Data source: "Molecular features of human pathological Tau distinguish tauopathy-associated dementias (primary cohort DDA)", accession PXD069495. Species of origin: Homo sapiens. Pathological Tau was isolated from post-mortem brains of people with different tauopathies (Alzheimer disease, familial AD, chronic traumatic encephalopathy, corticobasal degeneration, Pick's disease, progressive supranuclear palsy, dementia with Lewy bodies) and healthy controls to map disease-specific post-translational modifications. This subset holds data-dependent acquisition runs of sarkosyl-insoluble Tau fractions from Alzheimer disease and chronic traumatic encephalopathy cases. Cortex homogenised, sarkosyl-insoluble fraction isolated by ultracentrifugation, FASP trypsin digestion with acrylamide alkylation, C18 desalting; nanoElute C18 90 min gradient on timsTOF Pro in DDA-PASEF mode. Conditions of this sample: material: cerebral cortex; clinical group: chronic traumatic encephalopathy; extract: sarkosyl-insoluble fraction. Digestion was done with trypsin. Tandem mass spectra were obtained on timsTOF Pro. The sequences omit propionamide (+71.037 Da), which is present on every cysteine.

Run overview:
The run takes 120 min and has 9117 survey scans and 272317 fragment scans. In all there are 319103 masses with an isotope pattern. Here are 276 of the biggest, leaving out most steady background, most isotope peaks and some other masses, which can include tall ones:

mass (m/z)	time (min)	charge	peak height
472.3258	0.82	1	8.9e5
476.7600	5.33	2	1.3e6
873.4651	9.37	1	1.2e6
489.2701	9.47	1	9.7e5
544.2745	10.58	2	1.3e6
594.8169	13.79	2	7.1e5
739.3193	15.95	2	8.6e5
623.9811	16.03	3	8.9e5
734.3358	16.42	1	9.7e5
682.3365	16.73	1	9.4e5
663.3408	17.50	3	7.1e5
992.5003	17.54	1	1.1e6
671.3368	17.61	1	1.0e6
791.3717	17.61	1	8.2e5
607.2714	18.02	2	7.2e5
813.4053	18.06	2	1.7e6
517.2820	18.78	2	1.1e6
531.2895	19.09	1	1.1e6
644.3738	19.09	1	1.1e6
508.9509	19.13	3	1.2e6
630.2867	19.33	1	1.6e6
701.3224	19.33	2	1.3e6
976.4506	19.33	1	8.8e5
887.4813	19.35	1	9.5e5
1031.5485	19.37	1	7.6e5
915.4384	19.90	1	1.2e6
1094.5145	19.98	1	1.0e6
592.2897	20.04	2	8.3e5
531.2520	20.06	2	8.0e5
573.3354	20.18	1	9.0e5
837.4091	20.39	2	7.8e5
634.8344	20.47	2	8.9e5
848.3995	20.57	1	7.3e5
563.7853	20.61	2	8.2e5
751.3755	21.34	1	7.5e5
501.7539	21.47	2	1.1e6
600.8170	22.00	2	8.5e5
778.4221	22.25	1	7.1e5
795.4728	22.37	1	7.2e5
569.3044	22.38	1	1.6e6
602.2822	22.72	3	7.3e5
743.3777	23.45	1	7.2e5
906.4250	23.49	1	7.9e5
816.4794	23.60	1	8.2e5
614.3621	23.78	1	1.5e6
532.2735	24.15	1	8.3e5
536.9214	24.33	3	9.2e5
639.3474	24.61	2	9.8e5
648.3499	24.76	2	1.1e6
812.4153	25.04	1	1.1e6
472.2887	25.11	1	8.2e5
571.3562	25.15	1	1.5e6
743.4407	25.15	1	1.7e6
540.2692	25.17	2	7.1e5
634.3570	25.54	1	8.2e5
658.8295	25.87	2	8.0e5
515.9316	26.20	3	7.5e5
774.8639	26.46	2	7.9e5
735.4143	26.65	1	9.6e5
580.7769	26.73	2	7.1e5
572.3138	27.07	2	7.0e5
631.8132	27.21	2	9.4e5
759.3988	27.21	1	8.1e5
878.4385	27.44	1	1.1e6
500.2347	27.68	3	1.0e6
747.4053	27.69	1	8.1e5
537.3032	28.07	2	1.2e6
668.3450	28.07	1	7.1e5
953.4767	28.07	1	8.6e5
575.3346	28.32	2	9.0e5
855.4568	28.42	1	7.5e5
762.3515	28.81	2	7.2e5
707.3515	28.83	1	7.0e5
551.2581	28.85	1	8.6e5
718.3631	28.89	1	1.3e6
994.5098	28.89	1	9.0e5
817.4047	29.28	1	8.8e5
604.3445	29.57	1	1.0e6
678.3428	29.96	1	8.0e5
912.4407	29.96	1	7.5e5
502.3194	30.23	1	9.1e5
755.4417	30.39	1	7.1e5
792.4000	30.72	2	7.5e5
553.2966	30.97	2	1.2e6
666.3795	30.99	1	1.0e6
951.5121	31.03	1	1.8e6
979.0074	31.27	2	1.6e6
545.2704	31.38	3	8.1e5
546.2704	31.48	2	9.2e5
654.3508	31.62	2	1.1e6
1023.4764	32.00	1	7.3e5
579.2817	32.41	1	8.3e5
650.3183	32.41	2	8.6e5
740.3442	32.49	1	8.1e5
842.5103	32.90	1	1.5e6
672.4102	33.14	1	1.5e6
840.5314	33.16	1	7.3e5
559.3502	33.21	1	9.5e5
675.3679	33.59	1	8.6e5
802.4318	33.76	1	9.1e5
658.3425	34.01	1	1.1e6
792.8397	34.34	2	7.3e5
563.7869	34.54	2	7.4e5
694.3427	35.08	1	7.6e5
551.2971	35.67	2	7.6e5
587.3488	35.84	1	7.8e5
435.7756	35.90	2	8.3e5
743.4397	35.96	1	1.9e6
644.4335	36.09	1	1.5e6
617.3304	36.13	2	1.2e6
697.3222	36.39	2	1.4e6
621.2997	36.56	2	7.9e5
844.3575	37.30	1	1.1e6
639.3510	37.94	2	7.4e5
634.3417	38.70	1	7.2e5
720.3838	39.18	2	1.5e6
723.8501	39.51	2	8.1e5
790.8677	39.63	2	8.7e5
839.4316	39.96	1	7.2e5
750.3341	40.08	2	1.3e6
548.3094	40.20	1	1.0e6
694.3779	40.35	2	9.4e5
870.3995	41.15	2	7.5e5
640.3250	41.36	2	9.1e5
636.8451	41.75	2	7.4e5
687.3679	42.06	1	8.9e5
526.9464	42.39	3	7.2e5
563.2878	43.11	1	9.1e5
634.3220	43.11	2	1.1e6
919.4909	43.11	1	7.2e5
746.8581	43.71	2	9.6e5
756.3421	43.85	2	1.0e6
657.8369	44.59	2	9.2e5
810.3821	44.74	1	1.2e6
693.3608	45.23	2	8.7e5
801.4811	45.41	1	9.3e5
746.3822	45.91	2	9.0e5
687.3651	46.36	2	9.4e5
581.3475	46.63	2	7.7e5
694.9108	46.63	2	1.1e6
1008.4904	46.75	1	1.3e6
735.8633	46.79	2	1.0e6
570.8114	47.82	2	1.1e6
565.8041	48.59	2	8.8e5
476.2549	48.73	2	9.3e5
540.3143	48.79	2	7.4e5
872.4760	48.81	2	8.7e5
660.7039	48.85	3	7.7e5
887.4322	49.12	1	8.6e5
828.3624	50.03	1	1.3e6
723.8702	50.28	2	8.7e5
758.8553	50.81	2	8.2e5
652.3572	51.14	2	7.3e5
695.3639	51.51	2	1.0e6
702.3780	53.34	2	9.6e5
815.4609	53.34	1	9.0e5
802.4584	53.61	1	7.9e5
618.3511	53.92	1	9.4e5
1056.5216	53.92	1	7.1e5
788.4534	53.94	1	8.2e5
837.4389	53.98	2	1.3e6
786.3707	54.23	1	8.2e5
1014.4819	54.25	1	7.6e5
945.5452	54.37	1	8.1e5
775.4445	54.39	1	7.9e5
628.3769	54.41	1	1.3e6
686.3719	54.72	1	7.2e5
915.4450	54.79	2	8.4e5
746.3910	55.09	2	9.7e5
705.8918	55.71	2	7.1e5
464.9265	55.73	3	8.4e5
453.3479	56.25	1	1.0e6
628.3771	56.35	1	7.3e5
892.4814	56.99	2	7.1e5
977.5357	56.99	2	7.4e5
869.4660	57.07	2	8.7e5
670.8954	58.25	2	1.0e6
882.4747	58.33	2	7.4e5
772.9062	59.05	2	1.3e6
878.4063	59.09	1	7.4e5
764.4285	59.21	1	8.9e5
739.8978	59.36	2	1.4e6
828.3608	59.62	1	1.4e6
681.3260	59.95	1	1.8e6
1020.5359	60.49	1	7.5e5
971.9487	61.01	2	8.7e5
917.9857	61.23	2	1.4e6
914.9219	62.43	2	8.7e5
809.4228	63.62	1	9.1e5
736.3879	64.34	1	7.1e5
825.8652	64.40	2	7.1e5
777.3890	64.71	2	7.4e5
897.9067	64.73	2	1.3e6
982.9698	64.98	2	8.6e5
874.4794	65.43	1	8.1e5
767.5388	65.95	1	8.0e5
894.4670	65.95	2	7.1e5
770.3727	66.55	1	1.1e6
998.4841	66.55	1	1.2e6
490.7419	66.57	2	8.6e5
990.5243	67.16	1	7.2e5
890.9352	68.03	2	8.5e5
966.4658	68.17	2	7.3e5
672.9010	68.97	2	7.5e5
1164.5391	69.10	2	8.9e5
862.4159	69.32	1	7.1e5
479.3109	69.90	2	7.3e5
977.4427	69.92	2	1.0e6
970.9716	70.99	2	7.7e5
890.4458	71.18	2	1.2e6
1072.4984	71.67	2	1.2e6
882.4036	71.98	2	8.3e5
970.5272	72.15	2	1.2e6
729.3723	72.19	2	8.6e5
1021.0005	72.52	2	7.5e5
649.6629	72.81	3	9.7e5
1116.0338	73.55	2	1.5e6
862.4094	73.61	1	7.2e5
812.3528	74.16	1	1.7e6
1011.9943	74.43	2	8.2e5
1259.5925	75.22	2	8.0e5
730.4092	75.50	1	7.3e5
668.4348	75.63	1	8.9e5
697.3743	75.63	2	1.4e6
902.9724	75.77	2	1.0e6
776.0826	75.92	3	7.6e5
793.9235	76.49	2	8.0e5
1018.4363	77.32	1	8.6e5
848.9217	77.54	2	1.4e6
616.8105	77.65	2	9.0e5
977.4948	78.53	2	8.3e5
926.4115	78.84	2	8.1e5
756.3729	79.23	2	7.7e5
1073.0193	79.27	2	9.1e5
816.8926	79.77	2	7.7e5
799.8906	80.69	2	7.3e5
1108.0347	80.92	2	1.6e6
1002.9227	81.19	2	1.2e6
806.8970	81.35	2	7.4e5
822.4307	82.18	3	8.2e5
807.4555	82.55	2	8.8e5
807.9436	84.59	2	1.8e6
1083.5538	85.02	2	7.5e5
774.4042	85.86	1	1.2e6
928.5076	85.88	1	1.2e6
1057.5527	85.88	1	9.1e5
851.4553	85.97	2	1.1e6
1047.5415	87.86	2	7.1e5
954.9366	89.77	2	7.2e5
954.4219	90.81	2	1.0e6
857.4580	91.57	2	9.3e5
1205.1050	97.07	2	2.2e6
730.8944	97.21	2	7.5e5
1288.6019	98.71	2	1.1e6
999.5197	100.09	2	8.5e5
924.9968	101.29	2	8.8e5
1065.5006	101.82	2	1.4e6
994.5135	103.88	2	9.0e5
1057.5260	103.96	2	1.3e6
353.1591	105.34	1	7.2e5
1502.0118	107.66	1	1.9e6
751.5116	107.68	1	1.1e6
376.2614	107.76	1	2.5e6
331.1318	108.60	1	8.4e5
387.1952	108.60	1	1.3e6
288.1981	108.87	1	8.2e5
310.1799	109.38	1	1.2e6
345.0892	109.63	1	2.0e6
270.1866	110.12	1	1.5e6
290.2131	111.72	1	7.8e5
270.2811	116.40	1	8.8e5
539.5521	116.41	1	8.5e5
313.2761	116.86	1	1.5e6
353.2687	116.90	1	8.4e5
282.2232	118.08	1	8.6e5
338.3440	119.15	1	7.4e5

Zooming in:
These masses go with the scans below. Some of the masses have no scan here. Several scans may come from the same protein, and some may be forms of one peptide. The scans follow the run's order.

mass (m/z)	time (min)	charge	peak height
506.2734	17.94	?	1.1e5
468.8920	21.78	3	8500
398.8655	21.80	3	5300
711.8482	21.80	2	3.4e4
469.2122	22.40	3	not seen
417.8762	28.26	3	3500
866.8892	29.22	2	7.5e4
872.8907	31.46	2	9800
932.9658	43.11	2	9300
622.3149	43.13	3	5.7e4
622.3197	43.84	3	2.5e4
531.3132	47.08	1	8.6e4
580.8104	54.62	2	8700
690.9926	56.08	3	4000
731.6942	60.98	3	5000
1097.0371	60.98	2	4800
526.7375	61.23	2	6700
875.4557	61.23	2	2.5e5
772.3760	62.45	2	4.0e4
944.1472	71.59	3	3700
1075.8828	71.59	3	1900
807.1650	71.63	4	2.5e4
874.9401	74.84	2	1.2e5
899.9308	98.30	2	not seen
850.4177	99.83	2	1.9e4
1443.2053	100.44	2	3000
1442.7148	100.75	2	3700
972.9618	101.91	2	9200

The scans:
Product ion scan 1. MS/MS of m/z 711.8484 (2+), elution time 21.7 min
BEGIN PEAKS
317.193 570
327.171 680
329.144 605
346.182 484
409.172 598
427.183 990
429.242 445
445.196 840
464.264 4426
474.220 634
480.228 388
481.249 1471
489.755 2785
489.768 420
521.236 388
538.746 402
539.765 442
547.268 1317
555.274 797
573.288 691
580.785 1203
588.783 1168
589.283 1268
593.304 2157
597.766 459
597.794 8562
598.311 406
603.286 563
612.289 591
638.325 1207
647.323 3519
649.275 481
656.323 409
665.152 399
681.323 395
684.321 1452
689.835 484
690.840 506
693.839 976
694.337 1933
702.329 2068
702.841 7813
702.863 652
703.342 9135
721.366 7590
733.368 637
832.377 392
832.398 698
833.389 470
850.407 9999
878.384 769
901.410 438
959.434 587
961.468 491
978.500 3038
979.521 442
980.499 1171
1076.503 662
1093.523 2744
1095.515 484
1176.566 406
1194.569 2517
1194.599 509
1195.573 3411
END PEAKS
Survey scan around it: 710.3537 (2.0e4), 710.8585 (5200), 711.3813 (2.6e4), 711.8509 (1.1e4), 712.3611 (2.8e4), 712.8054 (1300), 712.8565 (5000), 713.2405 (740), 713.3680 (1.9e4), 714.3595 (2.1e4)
Assigned peaks:
y3 +AAR: 317.193
y4 +F: 464.264
y5 +E: 593.304
y6 +Q: 721.366
y7 +E: 850.407
y8 +K: 978.500
y8^2: 489.755
y9 +D: 1093.523
y9^2: 547.268
y10 +T: 1194.569
y10^2: 597.794
y11^2 +V: 647.323
b4: 445.196
b5 +K: 573.288
b6 +E: 702.329
b8 +QE: 959.434
b8^2: 480.228
b10^2 +FA: 589.283
y7-H2O: 832.398
y7-NH3: 833.389
y8-NH3: 961.468
y8-NH3^2: 481.249
y9-NH3: 1076.503
y9-NH3^2: 538.746
y10-H2O: 1176.566
y10-H2O^2: 588.783
y11-H2O^2: 638.325
b4-H2O: 427.183
b5-H2O: 555.274
b6-H2O: 684.321
parent-H2O^2: 702.841
parent-NH3^2: 703.342
TDKE internal: 474.220
y10+i: 1195.573
Assignment: EVTDKEQEFAAR
Conf.: confident, 99%
Other candidates: none close

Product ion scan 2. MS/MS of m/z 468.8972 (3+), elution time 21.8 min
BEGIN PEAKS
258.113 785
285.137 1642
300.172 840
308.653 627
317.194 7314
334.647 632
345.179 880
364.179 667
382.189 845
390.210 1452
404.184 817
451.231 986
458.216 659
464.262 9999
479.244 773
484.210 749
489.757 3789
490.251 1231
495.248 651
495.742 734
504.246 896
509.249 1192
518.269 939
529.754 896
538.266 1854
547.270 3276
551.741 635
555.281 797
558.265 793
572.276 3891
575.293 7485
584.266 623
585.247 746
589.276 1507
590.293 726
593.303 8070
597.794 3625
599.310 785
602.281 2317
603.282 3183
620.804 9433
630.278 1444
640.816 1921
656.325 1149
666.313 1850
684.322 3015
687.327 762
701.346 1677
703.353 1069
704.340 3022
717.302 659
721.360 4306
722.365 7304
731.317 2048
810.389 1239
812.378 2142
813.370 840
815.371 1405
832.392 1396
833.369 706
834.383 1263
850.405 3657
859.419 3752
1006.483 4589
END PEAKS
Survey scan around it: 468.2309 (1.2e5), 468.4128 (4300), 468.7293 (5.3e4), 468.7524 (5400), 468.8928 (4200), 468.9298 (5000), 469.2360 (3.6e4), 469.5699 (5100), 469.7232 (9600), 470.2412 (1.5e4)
Compared with scan 1, the neutral mass is about 18.01 Da lighter. Shared peaks include scan 1's y3, y4, y5, y6, y7, y8^2, y9^2 and y10^2. Moved by the same mass: scan 1's b5 to 555.281, b6 to 684.322.
Assigned peaks:
y3 +AAR: 317.194
y4 +F: 464.262
y5 +E: 593.303
y6 +Q: 721.360
y7 +E: 850.405
y8^2 +K: 489.757
y9^2 +D: 547.270
y10^2 +T: 597.794
b5: 555.281
b6 +E: 684.322
b7 +Q: 812.378
y3-NH3: 300.172
y5-H2O: 575.293
y6-H2O: 703.353
y6-NH3: 704.340
y7-H2O: 832.392
y7-NH3: 833.369
y9-H2O^2: 538.266
y10-NH3^2: 589.276
b6-H2O: 666.313
a6: 656.325
TDK internal: 345.179
Assignment: (pyro)-EVTDKEQEFAAR
Conf.: leaning, 75%
Other candidates: another sequence or form (doubtful, 25%)

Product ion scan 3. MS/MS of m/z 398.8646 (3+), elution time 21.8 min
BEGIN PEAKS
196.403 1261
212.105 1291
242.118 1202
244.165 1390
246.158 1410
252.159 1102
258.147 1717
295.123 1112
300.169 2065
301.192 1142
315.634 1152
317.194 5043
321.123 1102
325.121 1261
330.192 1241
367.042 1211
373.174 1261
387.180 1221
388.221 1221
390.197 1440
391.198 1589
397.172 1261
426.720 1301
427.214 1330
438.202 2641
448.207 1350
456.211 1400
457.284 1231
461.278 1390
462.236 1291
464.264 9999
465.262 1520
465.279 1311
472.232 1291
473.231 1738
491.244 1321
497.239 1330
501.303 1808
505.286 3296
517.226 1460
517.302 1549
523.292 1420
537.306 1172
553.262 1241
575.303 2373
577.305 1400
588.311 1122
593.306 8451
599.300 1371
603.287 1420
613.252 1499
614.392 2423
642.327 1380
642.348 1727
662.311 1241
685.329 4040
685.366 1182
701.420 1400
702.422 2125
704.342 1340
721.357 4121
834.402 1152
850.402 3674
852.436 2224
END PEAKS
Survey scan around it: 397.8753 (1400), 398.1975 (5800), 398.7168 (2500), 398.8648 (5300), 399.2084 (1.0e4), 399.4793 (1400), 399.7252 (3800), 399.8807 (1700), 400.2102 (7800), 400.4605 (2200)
Against scan 1, the neutral mass is about 228.11 Da lighter. The two peak together, so the shorter may have broken off the longer in the ion source. Shared peaks include scan 1's y3, y4, y5, y6 and y7.
Assigned peaks:
y2 +AR: 246.158
y3 +A: 317.194
y4 +F: 464.264
y5 +E: 593.306
y6 +Q: 721.357
y7 +E: 850.402
y3-NH3: 300.169
y5-H2O: 575.303
y6-NH3: 704.342
b4-H2O: 456.211
DKE internal: 373.174
Assignment: TDKEQEFAAR
Conf.: confident, 99%
Other candidates: none close

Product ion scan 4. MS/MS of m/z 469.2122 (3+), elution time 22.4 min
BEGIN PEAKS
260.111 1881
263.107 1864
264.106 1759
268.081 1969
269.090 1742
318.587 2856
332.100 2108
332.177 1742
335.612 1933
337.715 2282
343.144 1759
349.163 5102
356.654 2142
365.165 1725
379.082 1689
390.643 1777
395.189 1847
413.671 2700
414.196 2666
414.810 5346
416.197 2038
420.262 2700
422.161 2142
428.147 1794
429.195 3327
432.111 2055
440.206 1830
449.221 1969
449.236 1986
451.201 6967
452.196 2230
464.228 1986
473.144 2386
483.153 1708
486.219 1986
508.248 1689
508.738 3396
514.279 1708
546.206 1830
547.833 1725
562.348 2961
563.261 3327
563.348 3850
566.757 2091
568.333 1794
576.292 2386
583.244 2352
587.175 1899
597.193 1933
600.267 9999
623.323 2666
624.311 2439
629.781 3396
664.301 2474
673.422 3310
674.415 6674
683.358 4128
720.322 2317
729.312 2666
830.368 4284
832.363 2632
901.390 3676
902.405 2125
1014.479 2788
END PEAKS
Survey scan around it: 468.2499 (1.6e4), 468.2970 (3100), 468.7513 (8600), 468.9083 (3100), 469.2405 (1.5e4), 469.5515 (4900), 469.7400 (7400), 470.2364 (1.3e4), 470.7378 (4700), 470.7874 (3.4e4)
Assigned peaks:
y2 +CR: 349.163
y3 +H: 486.219
y4 +N: 600.267
y5 +E: 729.312
y5^2: 365.165
y6 +T: 830.368
y7 +A: 901.390
y7^2: 451.201
y8 +L: 1014.479
y10^2 +DE: 629.781
b2 +FD: 263.107
y4-NH3: 583.244
y9-H2O^2: 563.261
b8-H2O: 902.405
DELA internal: 429.195
Assignment: FDELATENHCR
Conf.: confident, 99%
Other candidates: none close

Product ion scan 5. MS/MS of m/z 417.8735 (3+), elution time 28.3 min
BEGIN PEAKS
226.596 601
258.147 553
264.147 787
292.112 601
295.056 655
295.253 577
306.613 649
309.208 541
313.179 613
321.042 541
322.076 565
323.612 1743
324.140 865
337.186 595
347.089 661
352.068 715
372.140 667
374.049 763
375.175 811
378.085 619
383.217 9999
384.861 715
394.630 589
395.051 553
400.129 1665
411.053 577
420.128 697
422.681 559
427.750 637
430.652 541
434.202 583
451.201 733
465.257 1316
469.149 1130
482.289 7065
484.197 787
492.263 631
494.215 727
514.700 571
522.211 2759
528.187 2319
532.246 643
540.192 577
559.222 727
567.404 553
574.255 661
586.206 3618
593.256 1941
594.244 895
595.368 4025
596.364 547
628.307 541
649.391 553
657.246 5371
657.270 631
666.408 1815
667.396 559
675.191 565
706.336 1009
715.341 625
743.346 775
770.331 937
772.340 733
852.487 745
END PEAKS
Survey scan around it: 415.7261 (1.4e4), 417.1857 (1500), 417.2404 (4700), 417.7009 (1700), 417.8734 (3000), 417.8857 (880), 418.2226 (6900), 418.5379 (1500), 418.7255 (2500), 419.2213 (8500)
Assigned peaks:
y3 +AHR: 383.217
y4 +V: 482.289
y5 +L: 595.368
y6 +A: 666.408
y7 +W: 852.487
b3 +DM(ox)H: 400.129
b4 +W: 586.206
b5 +A: 657.246
b6 +L: 770.331
y4-NH3: 465.257
b4-CH4SO: 522.211
b6-CH4SO: 706.336
Assignment: DM(ox)HWALVAHR
Conf.: confident, 99%
Other candidates: none close

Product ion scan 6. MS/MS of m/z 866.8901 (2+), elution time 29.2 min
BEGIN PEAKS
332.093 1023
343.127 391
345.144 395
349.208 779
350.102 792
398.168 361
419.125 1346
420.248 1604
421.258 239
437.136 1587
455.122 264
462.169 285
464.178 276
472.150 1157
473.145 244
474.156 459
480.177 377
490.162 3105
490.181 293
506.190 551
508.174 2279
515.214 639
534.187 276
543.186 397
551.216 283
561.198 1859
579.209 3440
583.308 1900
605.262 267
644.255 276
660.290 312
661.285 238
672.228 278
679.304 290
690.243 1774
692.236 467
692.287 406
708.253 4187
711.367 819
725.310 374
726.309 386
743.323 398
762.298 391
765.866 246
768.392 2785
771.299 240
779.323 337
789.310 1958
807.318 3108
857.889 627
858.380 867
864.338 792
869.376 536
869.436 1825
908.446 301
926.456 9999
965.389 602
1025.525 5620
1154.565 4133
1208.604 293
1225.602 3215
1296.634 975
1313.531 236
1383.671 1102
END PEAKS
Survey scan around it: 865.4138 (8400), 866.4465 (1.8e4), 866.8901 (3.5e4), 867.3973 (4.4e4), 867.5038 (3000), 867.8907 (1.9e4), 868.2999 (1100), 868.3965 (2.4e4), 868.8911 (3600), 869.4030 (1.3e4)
Assigned peaks:
y3 +TTK: 349.208
y4 +A: 420.248
y5 +Y: 583.308
y6 +Q: 711.367
y7 +G: 768.392
y8 +T: 869.436
y9 +G: 926.456
y10 +V: 1025.525
y11 +E: 1154.565
y12 +A: 1225.602
y13 +A: 1296.634
y14 +S: 1383.671
y15^2 +M(ox): 765.866
b3 +DSM(ox): 350.102
b4 +S: 437.136
b5 +A: 508.174
b6 +A: 579.209
b7 +E: 708.253
b8 +V: 807.318
b9 +G: 864.338
b10 +T: 965.389
b13 +GQY: 1313.531
y9-H2O: 908.446
b3-H2O: 332.093
b4-H2O: 419.125
b5-H2O: 490.162
b6-H2O: 561.198
b7-CH4SO: 644.255
b7-H2O: 690.243
b8-CH4SO: 743.323
b8-H2O: 789.310
a5: 480.177
a6: 551.216
a8: 779.323
parent-H2O^2: 857.889
parent-NH3^2: 858.380
Assignment: DSM(ox)SAAEVGTGQYATTK
Conf.: confident, 99%
Other candidates: none close

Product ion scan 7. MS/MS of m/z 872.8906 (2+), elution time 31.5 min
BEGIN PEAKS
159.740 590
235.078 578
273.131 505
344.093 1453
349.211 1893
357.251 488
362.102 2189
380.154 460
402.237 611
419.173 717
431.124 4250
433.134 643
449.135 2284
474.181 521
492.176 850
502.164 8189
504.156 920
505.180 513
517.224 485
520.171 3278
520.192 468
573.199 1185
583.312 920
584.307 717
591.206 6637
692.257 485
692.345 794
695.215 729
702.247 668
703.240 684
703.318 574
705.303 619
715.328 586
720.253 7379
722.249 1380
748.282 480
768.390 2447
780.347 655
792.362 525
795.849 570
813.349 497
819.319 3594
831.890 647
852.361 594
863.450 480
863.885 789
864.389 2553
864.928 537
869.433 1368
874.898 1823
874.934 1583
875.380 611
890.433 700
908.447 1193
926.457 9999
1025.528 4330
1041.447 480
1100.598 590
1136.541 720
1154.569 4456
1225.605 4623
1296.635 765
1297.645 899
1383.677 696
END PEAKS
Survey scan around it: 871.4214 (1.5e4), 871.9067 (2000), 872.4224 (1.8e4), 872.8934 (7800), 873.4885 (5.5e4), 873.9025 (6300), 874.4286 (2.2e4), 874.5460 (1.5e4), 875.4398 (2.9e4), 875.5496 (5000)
Compared with scan 6, this peptide measures about 12.00 Da heavier. Shared peaks include that scan's y7, y8, y9, y10, y11, y12, y13 and y14. Moved by the same mass: scan 6's b3 to 362.102, b4 to 449.135, b5 to 520.171, b6 to 591.206, b7 to 720.253.
Assigned peaks:
y3 +TTK: 349.211
y5 +YA: 583.312
y7 +GQ: 768.390
y8 +T: 869.433
y9 +G: 926.457
y10 +V: 1025.528
y11 +E: 1154.569
y12 +A: 1225.605
y13 +A: 1296.635
y14 +S: 1383.677
y14^2: 692.345
b3 +(fo)-DSM: 362.102
b4 +S: 449.135
b5 +A: 520.171
b6 +A: 591.206
b7 +E: 720.253
b8 +V: 819.319
y4-H2O: 402.237
y9-H2O: 908.447
y16-H2O^2: 792.362
b3-H2O: 344.093
b4-H2O: 431.124
b5-H2O: 502.164
b6-H2O: 573.199
b7-H2O: 702.247
a5: 492.176
a7: 692.257
parent-H2O^2: 863.885
y13+i: 1297.645
Assignment: (fo)-DSMSAAEVGTGQYATTK
Conf.: leaning, 80%
Other candidates: DS(fo)MSAAEVGTGQYATTK (doubtful, 10%); another sequence or form (doubtful, 10%)
Positional isomers that this scan does not fully resolve.

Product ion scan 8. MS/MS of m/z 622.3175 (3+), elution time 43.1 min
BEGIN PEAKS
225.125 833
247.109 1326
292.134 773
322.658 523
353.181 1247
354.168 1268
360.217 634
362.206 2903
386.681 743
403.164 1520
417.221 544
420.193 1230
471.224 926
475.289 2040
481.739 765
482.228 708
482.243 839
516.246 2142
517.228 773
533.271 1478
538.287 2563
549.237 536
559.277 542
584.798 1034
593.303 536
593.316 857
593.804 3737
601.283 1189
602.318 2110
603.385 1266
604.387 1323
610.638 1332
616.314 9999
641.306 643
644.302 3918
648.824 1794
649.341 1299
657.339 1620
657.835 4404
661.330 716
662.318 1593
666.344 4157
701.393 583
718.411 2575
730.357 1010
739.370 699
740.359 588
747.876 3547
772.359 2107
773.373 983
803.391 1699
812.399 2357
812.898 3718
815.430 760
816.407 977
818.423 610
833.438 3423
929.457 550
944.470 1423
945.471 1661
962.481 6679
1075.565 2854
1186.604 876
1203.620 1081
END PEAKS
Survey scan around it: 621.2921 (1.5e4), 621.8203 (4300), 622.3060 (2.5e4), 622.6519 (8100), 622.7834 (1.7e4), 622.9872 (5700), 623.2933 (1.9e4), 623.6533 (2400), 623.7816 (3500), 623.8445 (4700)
Assigned peaks:
y3 +SQK: 362.206
y4 +L: 475.289
y5 +K: 603.385
y6 +D: 718.411
y7 +D: 833.438
y7^2: 417.221
y8 +E: 962.481
y8^2: 481.739
y9 +L: 1075.565
y9^2: 538.287
y10 +Q: 1203.620
y10^2: 602.318
y11^2 +Q: 666.344
y12^2 +Y: 747.876
y13^2 +E: 812.399
b5: 662.318
y6-NH3: 701.393
y7-H2O: 815.430
y7-NH3: 816.407
y8-H2O: 944.470
y10-NH3: 1186.604
y10-H2O^2: 593.303
y10-NH3^2: 593.804
y11-H2O^2: 657.339
y11-NH3^2: 657.835
y12-NH3^2: 739.370
y13-H2O^2: 803.391
b2-NH3: 225.125
b3-H2O: 353.181
b3-NH3: 354.168
b4-H2O: 516.246
b4-NH3: 517.228
b5-H2O: 644.302
b6-H2O: 772.359
parent-H2O^3: 616.314
YQQL internal: 533.271
y8^2+i: 482.243
y13^2+i: 812.898
y8-H2O+i: 945.471
Assignment: QLEYQQLEDDKLSQK
Conf.: confident, 99%
Other candidates: none close

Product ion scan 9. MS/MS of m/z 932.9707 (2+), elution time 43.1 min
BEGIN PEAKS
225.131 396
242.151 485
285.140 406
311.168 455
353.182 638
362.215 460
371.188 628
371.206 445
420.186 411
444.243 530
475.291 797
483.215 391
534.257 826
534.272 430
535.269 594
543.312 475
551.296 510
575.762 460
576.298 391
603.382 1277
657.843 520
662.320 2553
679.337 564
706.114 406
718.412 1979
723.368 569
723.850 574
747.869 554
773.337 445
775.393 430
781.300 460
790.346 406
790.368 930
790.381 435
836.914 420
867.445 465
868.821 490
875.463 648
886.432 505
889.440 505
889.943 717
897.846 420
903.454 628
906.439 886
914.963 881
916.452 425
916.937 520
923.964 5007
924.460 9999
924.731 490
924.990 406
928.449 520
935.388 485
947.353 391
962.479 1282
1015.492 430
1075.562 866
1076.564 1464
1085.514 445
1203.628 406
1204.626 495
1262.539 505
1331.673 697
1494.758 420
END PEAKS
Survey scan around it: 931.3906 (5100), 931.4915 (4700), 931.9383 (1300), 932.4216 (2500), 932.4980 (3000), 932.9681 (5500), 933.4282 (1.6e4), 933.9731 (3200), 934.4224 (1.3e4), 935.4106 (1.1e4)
The same neutral mass as scan 8, in a different charge state and at about the same time. The peaks in common include scan 8's b5, y4, y5, y6, y8, y9, y10 and y12^2.
Assigned peaks:
y4: 475.291
y5 +K: 603.382
y6 +D: 718.412
y8 +ED: 962.479
y9 +L: 1075.562
y10 +Q: 1203.628
y11 +Q: 1331.673
y12 +Y: 1494.758
y12^2: 747.869
b2 +QL: 242.151
b3 +E: 371.188
b4 +Y: 534.257
b5 +Q: 662.320
b6 +Q: 790.368
b7 +L: 903.454
b10 +EDD: 1262.539
y11-NH3^2: 657.843
b3-H2O: 353.182
b6-NH3: 773.337
b7-NH3: 886.432
b8-NH3: 1015.492
a7: 875.463
parent-H2O^2: 923.964
parent-NH3^2: 924.460
YQQ internal: 420.186
DKLS internal: 444.243
y10+i: 1204.626
Assignment: QLEYQQLEDDKLSQK
Conf.: confident, 99%
Other candidates: none close

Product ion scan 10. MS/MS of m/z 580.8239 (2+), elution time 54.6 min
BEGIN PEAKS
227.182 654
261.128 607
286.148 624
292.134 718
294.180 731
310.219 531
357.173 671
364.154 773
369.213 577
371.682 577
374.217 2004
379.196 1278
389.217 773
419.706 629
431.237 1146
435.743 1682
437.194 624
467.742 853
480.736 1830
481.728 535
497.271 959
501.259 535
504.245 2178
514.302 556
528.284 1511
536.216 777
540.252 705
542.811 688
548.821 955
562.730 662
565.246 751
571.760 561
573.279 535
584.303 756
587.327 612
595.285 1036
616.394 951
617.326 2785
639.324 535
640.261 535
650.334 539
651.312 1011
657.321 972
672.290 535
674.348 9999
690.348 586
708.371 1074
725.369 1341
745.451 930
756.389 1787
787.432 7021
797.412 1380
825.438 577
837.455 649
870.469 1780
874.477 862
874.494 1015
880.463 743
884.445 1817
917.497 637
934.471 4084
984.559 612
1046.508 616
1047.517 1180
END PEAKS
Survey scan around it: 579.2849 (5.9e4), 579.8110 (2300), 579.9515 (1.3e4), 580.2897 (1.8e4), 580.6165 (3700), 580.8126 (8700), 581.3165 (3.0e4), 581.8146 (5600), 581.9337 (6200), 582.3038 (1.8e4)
Assigned peaks:
y4: 389.217
y5 +D: 504.245
y6 +L: 617.326
y7 +G: 674.348
y8 +L: 787.432
y9 +M(ox): 934.471
y9^2: 467.742
b3 +LLM(ox): 374.217
y7-NH3: 657.321
y9-CH4SO: 870.469
y9-CH4SO^2: 435.743
parent-CH4SO^2: 548.821
LM(ox)LG internal: 431.237
Assignment: LLM(ox)LGLDNAGK
Conf.: confident, 99%
Other candidates: none close

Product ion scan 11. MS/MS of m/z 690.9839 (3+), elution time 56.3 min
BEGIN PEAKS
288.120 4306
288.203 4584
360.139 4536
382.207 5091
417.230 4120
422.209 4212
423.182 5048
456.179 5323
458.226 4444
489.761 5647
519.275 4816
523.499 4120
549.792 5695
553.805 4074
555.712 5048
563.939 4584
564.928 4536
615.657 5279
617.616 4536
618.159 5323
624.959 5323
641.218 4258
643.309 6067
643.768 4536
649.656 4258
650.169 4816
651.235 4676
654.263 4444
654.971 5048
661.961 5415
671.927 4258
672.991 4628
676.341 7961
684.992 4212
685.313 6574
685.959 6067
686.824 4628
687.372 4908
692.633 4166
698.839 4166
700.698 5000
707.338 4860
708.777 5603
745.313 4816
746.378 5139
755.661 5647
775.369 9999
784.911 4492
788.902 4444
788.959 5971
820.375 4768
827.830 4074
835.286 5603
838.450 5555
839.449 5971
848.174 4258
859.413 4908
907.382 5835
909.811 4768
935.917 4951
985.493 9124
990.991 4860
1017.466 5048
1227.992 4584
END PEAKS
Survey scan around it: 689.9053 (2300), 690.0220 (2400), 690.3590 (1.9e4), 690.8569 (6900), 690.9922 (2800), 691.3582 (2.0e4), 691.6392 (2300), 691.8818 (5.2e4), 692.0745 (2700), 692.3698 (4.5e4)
Assigned peaks:
y5: 676.341
y12^2: 775.369
parent-NH3^3: 685.313
Assignment: SPCYIDKDCDLDIVCR
Conf.: tentative, 60%
Other candidates: another sequence or form (tentative, 40%)

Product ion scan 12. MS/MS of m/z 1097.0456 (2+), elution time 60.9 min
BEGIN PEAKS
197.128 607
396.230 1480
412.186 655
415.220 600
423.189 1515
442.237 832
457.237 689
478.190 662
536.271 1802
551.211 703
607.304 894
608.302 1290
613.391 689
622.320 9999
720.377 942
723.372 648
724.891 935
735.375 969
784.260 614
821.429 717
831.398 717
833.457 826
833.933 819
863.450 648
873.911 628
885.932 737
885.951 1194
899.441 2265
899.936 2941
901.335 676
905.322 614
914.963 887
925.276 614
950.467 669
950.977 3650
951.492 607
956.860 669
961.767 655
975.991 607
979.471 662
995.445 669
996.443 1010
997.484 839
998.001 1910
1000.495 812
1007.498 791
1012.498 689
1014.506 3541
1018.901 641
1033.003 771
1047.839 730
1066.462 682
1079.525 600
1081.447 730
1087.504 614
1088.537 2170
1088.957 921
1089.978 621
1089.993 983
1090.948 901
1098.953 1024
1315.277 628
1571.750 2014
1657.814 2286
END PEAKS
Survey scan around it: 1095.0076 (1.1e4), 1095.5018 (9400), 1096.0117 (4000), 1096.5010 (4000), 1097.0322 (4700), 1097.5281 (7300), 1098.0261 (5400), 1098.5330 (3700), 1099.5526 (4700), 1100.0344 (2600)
Assigned peaks:
y3 +EQF: 423.189
y4 +L: 536.271
y5 +A: 607.304
y6 +Q: 735.375
y13: 1571.750
y15^2 +PE: 899.441
y17^2 +PV: 997.484
y18^2 +A: 1033.003
b5: 396.230
b7 +PE: 622.320
b16: 1657.814
b17^2 +L: 885.951
b18^2 +E: 950.467
b19^2 +Q: 1014.506
parent-NH3^2: 1088.537
PV internal: 197.128
y15^2+i: 899.936
Assignment: AGAPVPEPPKEEQQQALEQF
Conf.: confident, 99%
Other candidates: none close

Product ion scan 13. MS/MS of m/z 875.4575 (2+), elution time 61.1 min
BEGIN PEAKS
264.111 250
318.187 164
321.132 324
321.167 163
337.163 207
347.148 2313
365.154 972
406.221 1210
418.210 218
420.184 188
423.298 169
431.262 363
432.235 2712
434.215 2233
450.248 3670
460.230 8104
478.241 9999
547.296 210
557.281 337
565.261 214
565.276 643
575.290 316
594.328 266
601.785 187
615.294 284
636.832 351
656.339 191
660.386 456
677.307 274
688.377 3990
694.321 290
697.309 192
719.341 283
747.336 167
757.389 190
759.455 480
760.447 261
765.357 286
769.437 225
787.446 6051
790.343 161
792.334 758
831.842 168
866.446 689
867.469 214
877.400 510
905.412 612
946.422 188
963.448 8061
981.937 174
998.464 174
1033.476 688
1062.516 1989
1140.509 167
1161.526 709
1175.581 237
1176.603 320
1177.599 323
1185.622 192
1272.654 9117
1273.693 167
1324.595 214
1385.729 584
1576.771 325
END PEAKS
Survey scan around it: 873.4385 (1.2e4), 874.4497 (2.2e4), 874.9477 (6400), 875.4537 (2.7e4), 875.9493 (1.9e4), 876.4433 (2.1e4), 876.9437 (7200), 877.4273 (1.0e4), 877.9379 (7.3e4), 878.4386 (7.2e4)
Assigned peaks: no assignments
Assignment: unknown

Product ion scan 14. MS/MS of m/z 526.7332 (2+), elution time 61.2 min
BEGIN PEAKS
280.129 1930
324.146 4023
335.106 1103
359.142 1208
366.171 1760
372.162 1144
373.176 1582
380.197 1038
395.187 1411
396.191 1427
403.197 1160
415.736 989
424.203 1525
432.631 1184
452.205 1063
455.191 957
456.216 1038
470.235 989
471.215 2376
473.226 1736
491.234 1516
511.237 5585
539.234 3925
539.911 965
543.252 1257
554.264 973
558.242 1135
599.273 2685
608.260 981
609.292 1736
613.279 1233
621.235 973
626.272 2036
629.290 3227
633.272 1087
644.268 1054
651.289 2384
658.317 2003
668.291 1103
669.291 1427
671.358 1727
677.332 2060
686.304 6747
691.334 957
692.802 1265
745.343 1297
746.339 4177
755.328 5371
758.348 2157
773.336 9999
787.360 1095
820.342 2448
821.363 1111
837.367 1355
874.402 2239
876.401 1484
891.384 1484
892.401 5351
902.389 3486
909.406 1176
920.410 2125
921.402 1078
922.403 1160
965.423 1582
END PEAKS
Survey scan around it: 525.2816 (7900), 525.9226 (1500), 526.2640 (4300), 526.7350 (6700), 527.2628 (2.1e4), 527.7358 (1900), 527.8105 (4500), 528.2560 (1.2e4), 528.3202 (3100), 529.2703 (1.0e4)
Assigned peaks:
y2 +FN: 280.129
y5 +HFS: 651.289
y6 +W: 837.367
y8 +GA: 965.423
b5: 539.234
b6 +F: 686.304
b7 +S: 773.336
b8 +F: 920.410
y5-H2O: 633.272
y6-NH3: 820.342
y7-NH3: 891.384
b6-H2O: 668.291
b7-H2O: 755.328
b8-H2O: 902.389
a5: 511.237
a7: 745.343
GAWH internal: 452.205
WHF internal: 471.215
WHFS internal: 558.242
Assignment: SGAWHFSFN
Conf.: confident, 99%
Other candidates: none close

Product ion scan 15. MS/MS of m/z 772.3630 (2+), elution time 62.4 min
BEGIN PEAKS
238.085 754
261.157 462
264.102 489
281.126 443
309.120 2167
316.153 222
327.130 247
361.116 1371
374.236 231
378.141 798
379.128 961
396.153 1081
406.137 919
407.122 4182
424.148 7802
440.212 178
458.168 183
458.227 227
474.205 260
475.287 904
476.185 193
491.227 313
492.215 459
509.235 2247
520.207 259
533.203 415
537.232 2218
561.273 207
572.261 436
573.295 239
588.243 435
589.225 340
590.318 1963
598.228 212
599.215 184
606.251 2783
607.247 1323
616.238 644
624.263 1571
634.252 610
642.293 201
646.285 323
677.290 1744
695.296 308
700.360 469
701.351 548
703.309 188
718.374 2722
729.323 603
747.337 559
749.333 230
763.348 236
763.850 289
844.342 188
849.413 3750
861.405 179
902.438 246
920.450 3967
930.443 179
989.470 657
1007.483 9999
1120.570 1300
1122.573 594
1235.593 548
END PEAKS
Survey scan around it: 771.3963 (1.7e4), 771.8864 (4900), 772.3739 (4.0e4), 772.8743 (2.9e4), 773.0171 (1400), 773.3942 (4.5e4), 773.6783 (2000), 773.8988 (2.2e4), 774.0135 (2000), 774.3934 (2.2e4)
Assigned peaks: no assignments
Assignment: unknown

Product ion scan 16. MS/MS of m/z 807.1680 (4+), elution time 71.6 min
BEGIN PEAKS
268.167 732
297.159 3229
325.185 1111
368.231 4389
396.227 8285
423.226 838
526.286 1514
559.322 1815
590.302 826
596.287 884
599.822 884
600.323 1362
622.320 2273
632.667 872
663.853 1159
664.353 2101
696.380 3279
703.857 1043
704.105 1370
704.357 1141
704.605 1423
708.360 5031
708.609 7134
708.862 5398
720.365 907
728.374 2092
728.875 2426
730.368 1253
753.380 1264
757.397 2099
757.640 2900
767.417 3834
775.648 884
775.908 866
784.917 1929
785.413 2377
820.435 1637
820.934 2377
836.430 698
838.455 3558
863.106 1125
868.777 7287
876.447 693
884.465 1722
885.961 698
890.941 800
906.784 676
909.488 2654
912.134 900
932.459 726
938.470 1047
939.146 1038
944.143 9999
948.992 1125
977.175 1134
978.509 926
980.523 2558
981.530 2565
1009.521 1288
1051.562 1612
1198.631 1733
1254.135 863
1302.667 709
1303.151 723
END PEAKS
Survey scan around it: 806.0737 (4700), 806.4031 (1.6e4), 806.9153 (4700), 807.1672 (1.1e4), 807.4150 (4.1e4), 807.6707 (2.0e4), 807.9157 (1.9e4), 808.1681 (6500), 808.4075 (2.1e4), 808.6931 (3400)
Against scan 12, this peptide measures about 1032.57 Da heavier. Shared peaks include that scan's b5, b7 and b17^2.
Assigned peaks:
y5: 559.322
y6 +H: 696.380
y7 +A: 767.417
y8 +A: 838.455
y9 +A: 909.488
y10 +A: 980.523
y11 +A: 1051.562
y11^2: 526.286
y12 +F: 1198.631
y12^2: 599.822
y13^2 +Q: 663.853
y14^2 +E: 728.374
y15^2 +L: 784.917
y16^2 +A: 820.435
y17^2 +Q: 884.465
y18^3 +Q: 632.667
y23^2: 1254.135
y23^3: 836.430
y24^2 +P: 1302.667
y24^3: 868.777
y26^3 +PE: 944.143
y27^3 +V: 977.175
y28^3 +P: 1009.521
b4: 297.159
b5 +V: 396.227
b7 +PE: 622.320
b17^2: 885.961
y15-H2O^2: 775.908
a5: 368.231
APV internal: 268.167
GAPV internal: 325.185
PVPE internal: 423.226
y14^2+i: 728.875
y15^2+i: 785.413
y16^2+i: 820.934
y10+i: 981.530
Assignment: AGAPVPEPPKEEQQQALEQFAAAAAHSTPVR
Conf.: confident, 99%
Other candidates: none close

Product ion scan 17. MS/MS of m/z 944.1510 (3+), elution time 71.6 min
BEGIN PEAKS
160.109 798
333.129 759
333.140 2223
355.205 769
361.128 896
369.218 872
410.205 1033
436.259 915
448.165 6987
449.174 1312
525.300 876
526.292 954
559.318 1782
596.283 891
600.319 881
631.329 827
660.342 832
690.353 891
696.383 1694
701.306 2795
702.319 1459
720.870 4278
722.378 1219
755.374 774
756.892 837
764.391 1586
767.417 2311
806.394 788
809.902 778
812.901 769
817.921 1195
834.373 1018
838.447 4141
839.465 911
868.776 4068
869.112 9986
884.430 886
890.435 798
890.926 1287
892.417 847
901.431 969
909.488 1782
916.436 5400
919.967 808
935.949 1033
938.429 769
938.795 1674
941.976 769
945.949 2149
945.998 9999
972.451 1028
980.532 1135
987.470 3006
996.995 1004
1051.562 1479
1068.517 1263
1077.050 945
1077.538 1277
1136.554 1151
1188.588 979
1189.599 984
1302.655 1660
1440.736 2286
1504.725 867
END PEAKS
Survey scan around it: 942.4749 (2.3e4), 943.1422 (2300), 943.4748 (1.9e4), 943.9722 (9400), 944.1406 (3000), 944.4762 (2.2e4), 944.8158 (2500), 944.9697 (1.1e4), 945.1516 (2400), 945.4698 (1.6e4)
Compared with scan 16, this peptide measures about 395.21 Da lighter. Recurring here: that scan's y7, y8, y9, y10, y11, y11^2, y24^2 and y24^3.
Assigned peaks:
y5: 559.318
y6 +H: 696.383
y7 +A: 767.417
y8 +A: 838.447
y9 +A: 909.488
y10 +A: 980.532
y11 +A: 1051.562
y11^2: 526.292
y20^2: 1077.050
y24^2: 1302.655
y24^3: 868.776
b10^2: 596.283
b13 +ALE: 1504.725
b15^2 +QF: 890.435
b18^2 +AAA: 996.995
b21^2 +AAH: 1136.554
y20-NH3^2: 1068.517
b6-H2O: 660.342
y24^3+i: 869.112
Assignment: PEPPKEEQQQALEQFAAAAAHSTPVR
Conf.: fairly confident, 90%
Other candidates: none close

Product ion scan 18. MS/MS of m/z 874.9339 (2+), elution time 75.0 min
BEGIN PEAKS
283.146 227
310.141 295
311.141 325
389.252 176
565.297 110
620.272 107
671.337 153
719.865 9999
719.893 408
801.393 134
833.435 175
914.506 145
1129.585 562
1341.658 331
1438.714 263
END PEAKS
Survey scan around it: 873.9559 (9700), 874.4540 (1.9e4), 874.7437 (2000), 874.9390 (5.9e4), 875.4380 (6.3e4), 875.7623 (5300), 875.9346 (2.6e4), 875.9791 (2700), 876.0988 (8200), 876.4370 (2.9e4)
Assigned peaks:
y3 +ITR: 389.252
y7: 833.435
y10 +PAQ: 1129.585
y10^2: 565.297
y12 +PD: 1341.658
y12^2: 671.337
y13 +P: 1438.714
y13^2: 719.865
y14^2 +Y: 801.393
b2 +FY: 311.141
b5 +PPD: 620.272
a2: 283.146
PPD internal: 310.141
Assignment: FYPPDPAQLSEDITR
Conf.: fairly confident, 90%
Other candidates: none close

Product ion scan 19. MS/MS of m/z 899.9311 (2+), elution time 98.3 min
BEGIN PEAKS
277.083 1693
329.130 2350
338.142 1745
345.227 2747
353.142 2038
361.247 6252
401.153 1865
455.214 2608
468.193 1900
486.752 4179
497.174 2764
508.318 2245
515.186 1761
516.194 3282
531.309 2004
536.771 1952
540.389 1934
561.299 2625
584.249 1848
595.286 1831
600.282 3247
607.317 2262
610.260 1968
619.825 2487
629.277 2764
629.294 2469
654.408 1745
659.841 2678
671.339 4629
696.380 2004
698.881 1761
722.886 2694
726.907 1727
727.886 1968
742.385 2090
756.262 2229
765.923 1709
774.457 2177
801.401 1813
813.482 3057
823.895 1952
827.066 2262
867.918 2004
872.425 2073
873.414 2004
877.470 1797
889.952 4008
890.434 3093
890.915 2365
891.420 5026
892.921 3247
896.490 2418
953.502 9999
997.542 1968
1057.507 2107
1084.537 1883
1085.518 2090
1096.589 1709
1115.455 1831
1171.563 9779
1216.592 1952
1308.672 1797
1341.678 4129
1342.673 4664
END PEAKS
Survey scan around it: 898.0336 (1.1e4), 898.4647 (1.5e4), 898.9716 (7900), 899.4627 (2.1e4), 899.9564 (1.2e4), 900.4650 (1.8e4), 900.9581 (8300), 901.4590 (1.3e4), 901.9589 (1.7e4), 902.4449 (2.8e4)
Assigned peaks:
y3 +TLK: 361.247
y4 +F: 508.318
y8: 997.542
b4: 455.214
b5 +E: 584.249
parent-H2O^2: 890.915
parent-NH3^2: 891.420
Assignment: (pyro)-QTELEM(ox)ADLNFFTLK
Conf.: fairly confident, 90%
Other candidates: none close

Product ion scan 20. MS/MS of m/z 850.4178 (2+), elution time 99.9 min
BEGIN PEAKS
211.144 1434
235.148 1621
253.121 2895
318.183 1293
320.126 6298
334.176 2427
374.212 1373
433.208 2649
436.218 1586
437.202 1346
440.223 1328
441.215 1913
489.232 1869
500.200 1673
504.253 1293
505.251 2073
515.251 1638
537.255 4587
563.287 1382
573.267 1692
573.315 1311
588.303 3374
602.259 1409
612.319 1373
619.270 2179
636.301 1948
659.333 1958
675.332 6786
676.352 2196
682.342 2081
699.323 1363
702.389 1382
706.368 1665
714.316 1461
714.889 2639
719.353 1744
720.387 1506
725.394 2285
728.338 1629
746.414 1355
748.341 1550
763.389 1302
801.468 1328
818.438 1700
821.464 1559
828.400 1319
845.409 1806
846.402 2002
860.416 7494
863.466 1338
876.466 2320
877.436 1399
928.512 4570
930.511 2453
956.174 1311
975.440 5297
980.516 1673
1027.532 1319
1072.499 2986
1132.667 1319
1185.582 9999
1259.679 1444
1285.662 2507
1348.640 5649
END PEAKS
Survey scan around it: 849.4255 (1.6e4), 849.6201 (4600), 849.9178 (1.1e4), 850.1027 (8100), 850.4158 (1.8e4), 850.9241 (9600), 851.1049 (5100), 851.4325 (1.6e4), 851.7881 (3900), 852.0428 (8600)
Assigned peaks:
y2 +AY: 253.121
y4 +YV: 515.251
y6 +PI: 725.394
b3 +DGF: 320.126
b4 +L: 433.208
b5 +A: 504.253
b6 +D: 619.270
b8 +QL: 860.416
b9 +D: 975.440
b10 +P: 1072.499
b11 +I: 1185.582
b12 +Y: 1348.640
y3-H2O: 334.176
GFL internal: 318.183
DPIY internal: 489.232
Assignment: DGFLADQLDPIYVAY
Conf.: confident, 99%
Other candidates: none close

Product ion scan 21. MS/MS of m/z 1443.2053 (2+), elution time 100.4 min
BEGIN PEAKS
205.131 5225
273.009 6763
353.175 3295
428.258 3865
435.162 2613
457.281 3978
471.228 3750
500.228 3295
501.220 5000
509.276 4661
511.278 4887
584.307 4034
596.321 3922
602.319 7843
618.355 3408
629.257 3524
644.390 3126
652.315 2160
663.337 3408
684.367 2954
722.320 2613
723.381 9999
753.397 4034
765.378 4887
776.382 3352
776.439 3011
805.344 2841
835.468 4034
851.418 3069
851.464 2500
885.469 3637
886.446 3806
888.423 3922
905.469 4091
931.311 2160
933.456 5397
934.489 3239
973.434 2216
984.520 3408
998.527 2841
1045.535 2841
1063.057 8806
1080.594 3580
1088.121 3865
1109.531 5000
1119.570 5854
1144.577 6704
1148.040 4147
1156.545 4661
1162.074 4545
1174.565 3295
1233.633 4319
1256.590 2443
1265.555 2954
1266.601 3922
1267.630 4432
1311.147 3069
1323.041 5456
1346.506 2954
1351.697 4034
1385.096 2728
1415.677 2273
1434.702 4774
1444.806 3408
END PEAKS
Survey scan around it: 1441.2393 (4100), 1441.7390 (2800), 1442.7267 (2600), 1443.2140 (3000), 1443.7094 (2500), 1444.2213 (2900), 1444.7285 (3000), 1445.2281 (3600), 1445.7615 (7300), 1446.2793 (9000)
Assigned peaks:
y4: 509.276
y7 +LNV: 835.468
b4: 457.281
b9: 886.446
b12 +PWS: 1256.590
b8-H2O: 753.397
b13-H2O: 1351.697
parent-NH3^2: 1434.702
Assignment: MLIVADGAN(deam)PWSISSCDAFLNVFQSK
Conf.: tentative, 50%
Other candidates: MLIVADGANPWSISSCDAFLNVFQSK picked at isotope +1 (doubtful, 5%); another sequence or form (tentative, 45%)
The 1 Da shift has two readings: isotope or deamidation.

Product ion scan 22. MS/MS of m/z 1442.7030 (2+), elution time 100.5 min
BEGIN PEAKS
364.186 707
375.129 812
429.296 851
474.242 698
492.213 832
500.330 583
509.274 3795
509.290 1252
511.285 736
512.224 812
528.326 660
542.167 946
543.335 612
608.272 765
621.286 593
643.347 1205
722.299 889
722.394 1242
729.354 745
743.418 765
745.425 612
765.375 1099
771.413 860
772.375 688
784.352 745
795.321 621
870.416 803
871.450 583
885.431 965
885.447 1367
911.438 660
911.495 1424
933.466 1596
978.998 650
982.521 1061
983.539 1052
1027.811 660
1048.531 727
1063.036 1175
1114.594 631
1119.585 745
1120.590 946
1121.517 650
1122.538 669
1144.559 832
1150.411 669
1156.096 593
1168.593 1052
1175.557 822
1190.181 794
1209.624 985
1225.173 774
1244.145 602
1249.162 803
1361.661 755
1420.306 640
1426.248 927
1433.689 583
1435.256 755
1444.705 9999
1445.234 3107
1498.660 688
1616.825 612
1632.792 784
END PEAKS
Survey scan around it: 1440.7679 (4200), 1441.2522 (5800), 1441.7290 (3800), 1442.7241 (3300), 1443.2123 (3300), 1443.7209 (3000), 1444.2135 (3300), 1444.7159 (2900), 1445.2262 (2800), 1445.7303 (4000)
Assigned peaks:
y4: 509.274
y6 +NV: 722.394
y20^2: 1121.517
b5: 528.326
b6 +D: 643.347
b8 +GA: 771.413
b9 +N: 885.447
b10 +P: 982.521
b11 +W: 1168.593
a5: 500.330
a8: 743.418
parent-H2O^2: 1433.689
Assignment: MLIVADGANPWSISSCDAFLNVFQSK
Conf.: fairly confident, 90%
Other candidates: none close

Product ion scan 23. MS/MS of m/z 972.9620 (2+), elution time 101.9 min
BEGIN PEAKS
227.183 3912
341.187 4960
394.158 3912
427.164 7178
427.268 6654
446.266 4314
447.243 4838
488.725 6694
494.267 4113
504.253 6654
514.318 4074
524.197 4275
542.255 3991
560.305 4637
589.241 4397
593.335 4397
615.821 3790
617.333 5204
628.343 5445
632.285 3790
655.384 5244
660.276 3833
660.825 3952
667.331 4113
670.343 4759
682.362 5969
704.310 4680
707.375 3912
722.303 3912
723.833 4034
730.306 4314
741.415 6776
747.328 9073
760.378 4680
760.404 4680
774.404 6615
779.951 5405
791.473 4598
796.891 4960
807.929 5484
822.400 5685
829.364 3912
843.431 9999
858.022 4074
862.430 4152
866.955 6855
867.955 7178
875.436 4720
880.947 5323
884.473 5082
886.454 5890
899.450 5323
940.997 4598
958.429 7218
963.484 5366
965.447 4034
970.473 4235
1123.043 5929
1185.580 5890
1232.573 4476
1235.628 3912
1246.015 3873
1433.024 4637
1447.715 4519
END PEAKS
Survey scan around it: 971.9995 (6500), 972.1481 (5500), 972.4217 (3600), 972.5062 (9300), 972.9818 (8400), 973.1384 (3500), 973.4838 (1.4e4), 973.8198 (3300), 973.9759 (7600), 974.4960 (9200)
Against scan 20, this peptide measures about 245.09 Da heavier. The peaks in common include scan 20's b5 and b11. Moved by the same mass: that scan's y6 to 970.473 (y8 here).
Assigned peaks:
y3 +YNM: 427.164
y8: 970.473
b5: 504.253
b7 +DQ: 747.328
b11: 1185.580
b13 +YV: 1447.715
b7-NH3: 730.306
b9-NH3: 958.429
Assignment: DGFLADQLDPIYVAYNM
Conf.: fairly confident, 90%
Other candidates: none close

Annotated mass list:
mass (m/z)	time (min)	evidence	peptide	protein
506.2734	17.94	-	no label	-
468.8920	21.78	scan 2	(pyro)-EVTDKEQEFAAR (uncertain)	EPB41L3, if the peptide is right
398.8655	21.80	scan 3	TDKEQEFAAR	EPB41L3
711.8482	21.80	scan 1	EVTDKEQEFAAR	EPB41L3
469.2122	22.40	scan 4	FDELATENHCR	ADCY1
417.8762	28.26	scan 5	DM(ox)HWALVAHR	DIP2C
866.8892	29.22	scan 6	DSM(ox)SAAEVGTGQYATTK	a variant or close relative of EPB41L3
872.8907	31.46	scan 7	(fo)-DSMSAAEVGTGQYATTK (site uncertain)	a variant or close relative of EPB41L3
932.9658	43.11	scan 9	QLEYQQLEDDKLSQK	EPB41L3
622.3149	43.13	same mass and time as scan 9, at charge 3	QLEYQQLEDDKLSQK	EPB41L3
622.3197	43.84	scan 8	QLEYQQLEDDKLSQK	EPB41L3
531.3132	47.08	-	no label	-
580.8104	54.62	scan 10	LLM(ox)LGLDNAGK	ARL2
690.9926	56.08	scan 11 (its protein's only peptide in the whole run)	SPCYIDKDCDLDIVCR (uncertain)	ALDH3A2, if the peptide is right (rests on one peptide)
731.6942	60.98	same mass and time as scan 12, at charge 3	AGAPVPEPPKEEQQQALEQF	EPB41L3
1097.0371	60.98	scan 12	AGAPVPEPPKEEQQQALEQF	EPB41L3
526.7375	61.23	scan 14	SGAWHFSFN	EPB41L3
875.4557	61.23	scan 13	no label	-
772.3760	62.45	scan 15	no label	-
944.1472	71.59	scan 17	PEPPKEEQQQALEQFAAAAAHSTPVR	EPB41L3
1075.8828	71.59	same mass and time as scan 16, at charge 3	AGAPVPEPPKEEQQQALEQFAAAAAHSTPVR	EPB41L3
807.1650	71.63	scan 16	AGAPVPEPPKEEQQQALEQFAAAAAHSTPVR	EPB41L3
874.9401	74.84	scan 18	FYPPDPAQLSEDITR	EPB41L3
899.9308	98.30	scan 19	(pyro)-QTELEM(ox)ADLNFFTLK	ADCY1
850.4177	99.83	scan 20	DGFLADQLDPIYVAY	DIP2C (or a close relative)
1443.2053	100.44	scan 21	MLIVADGAN(deam)PWSISSCDAFLNVFQSK (only a guess)	DIP2C, if the peptide is right
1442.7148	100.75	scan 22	MLIVADGANPWSISSCDAFLNVFQSK	DIP2C
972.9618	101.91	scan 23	DGFLADQLDPIYVAYNM	DIP2C (or a close relative)

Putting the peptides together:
- Scans 1, 3, 6, 7, 8, 9, 12, 14, 16, 17 and 18: 9 peptides of Band 4.1-like protein 3 (EPB41L3, Q9Y2J2) or of its close relatives. Scan 2 may belong here too.
- Scans 4 and 19: 2 peptides of Adenylate cyclase type 1 (ADCY1, Q08828). These scans cover residues 335-345 and 577-591 of its 1119 residues.
- Scans 5, 20, 22 and 23: 4 peptides of Disco-interacting protein 2 homolog C (DIP2C, Q9Y2E4). These scans cover residues 595-604, 616-641 and 1540-1556 of its 1556 residues. 2 of the peptides could also come from a close relative. Scan 21 may belong here too.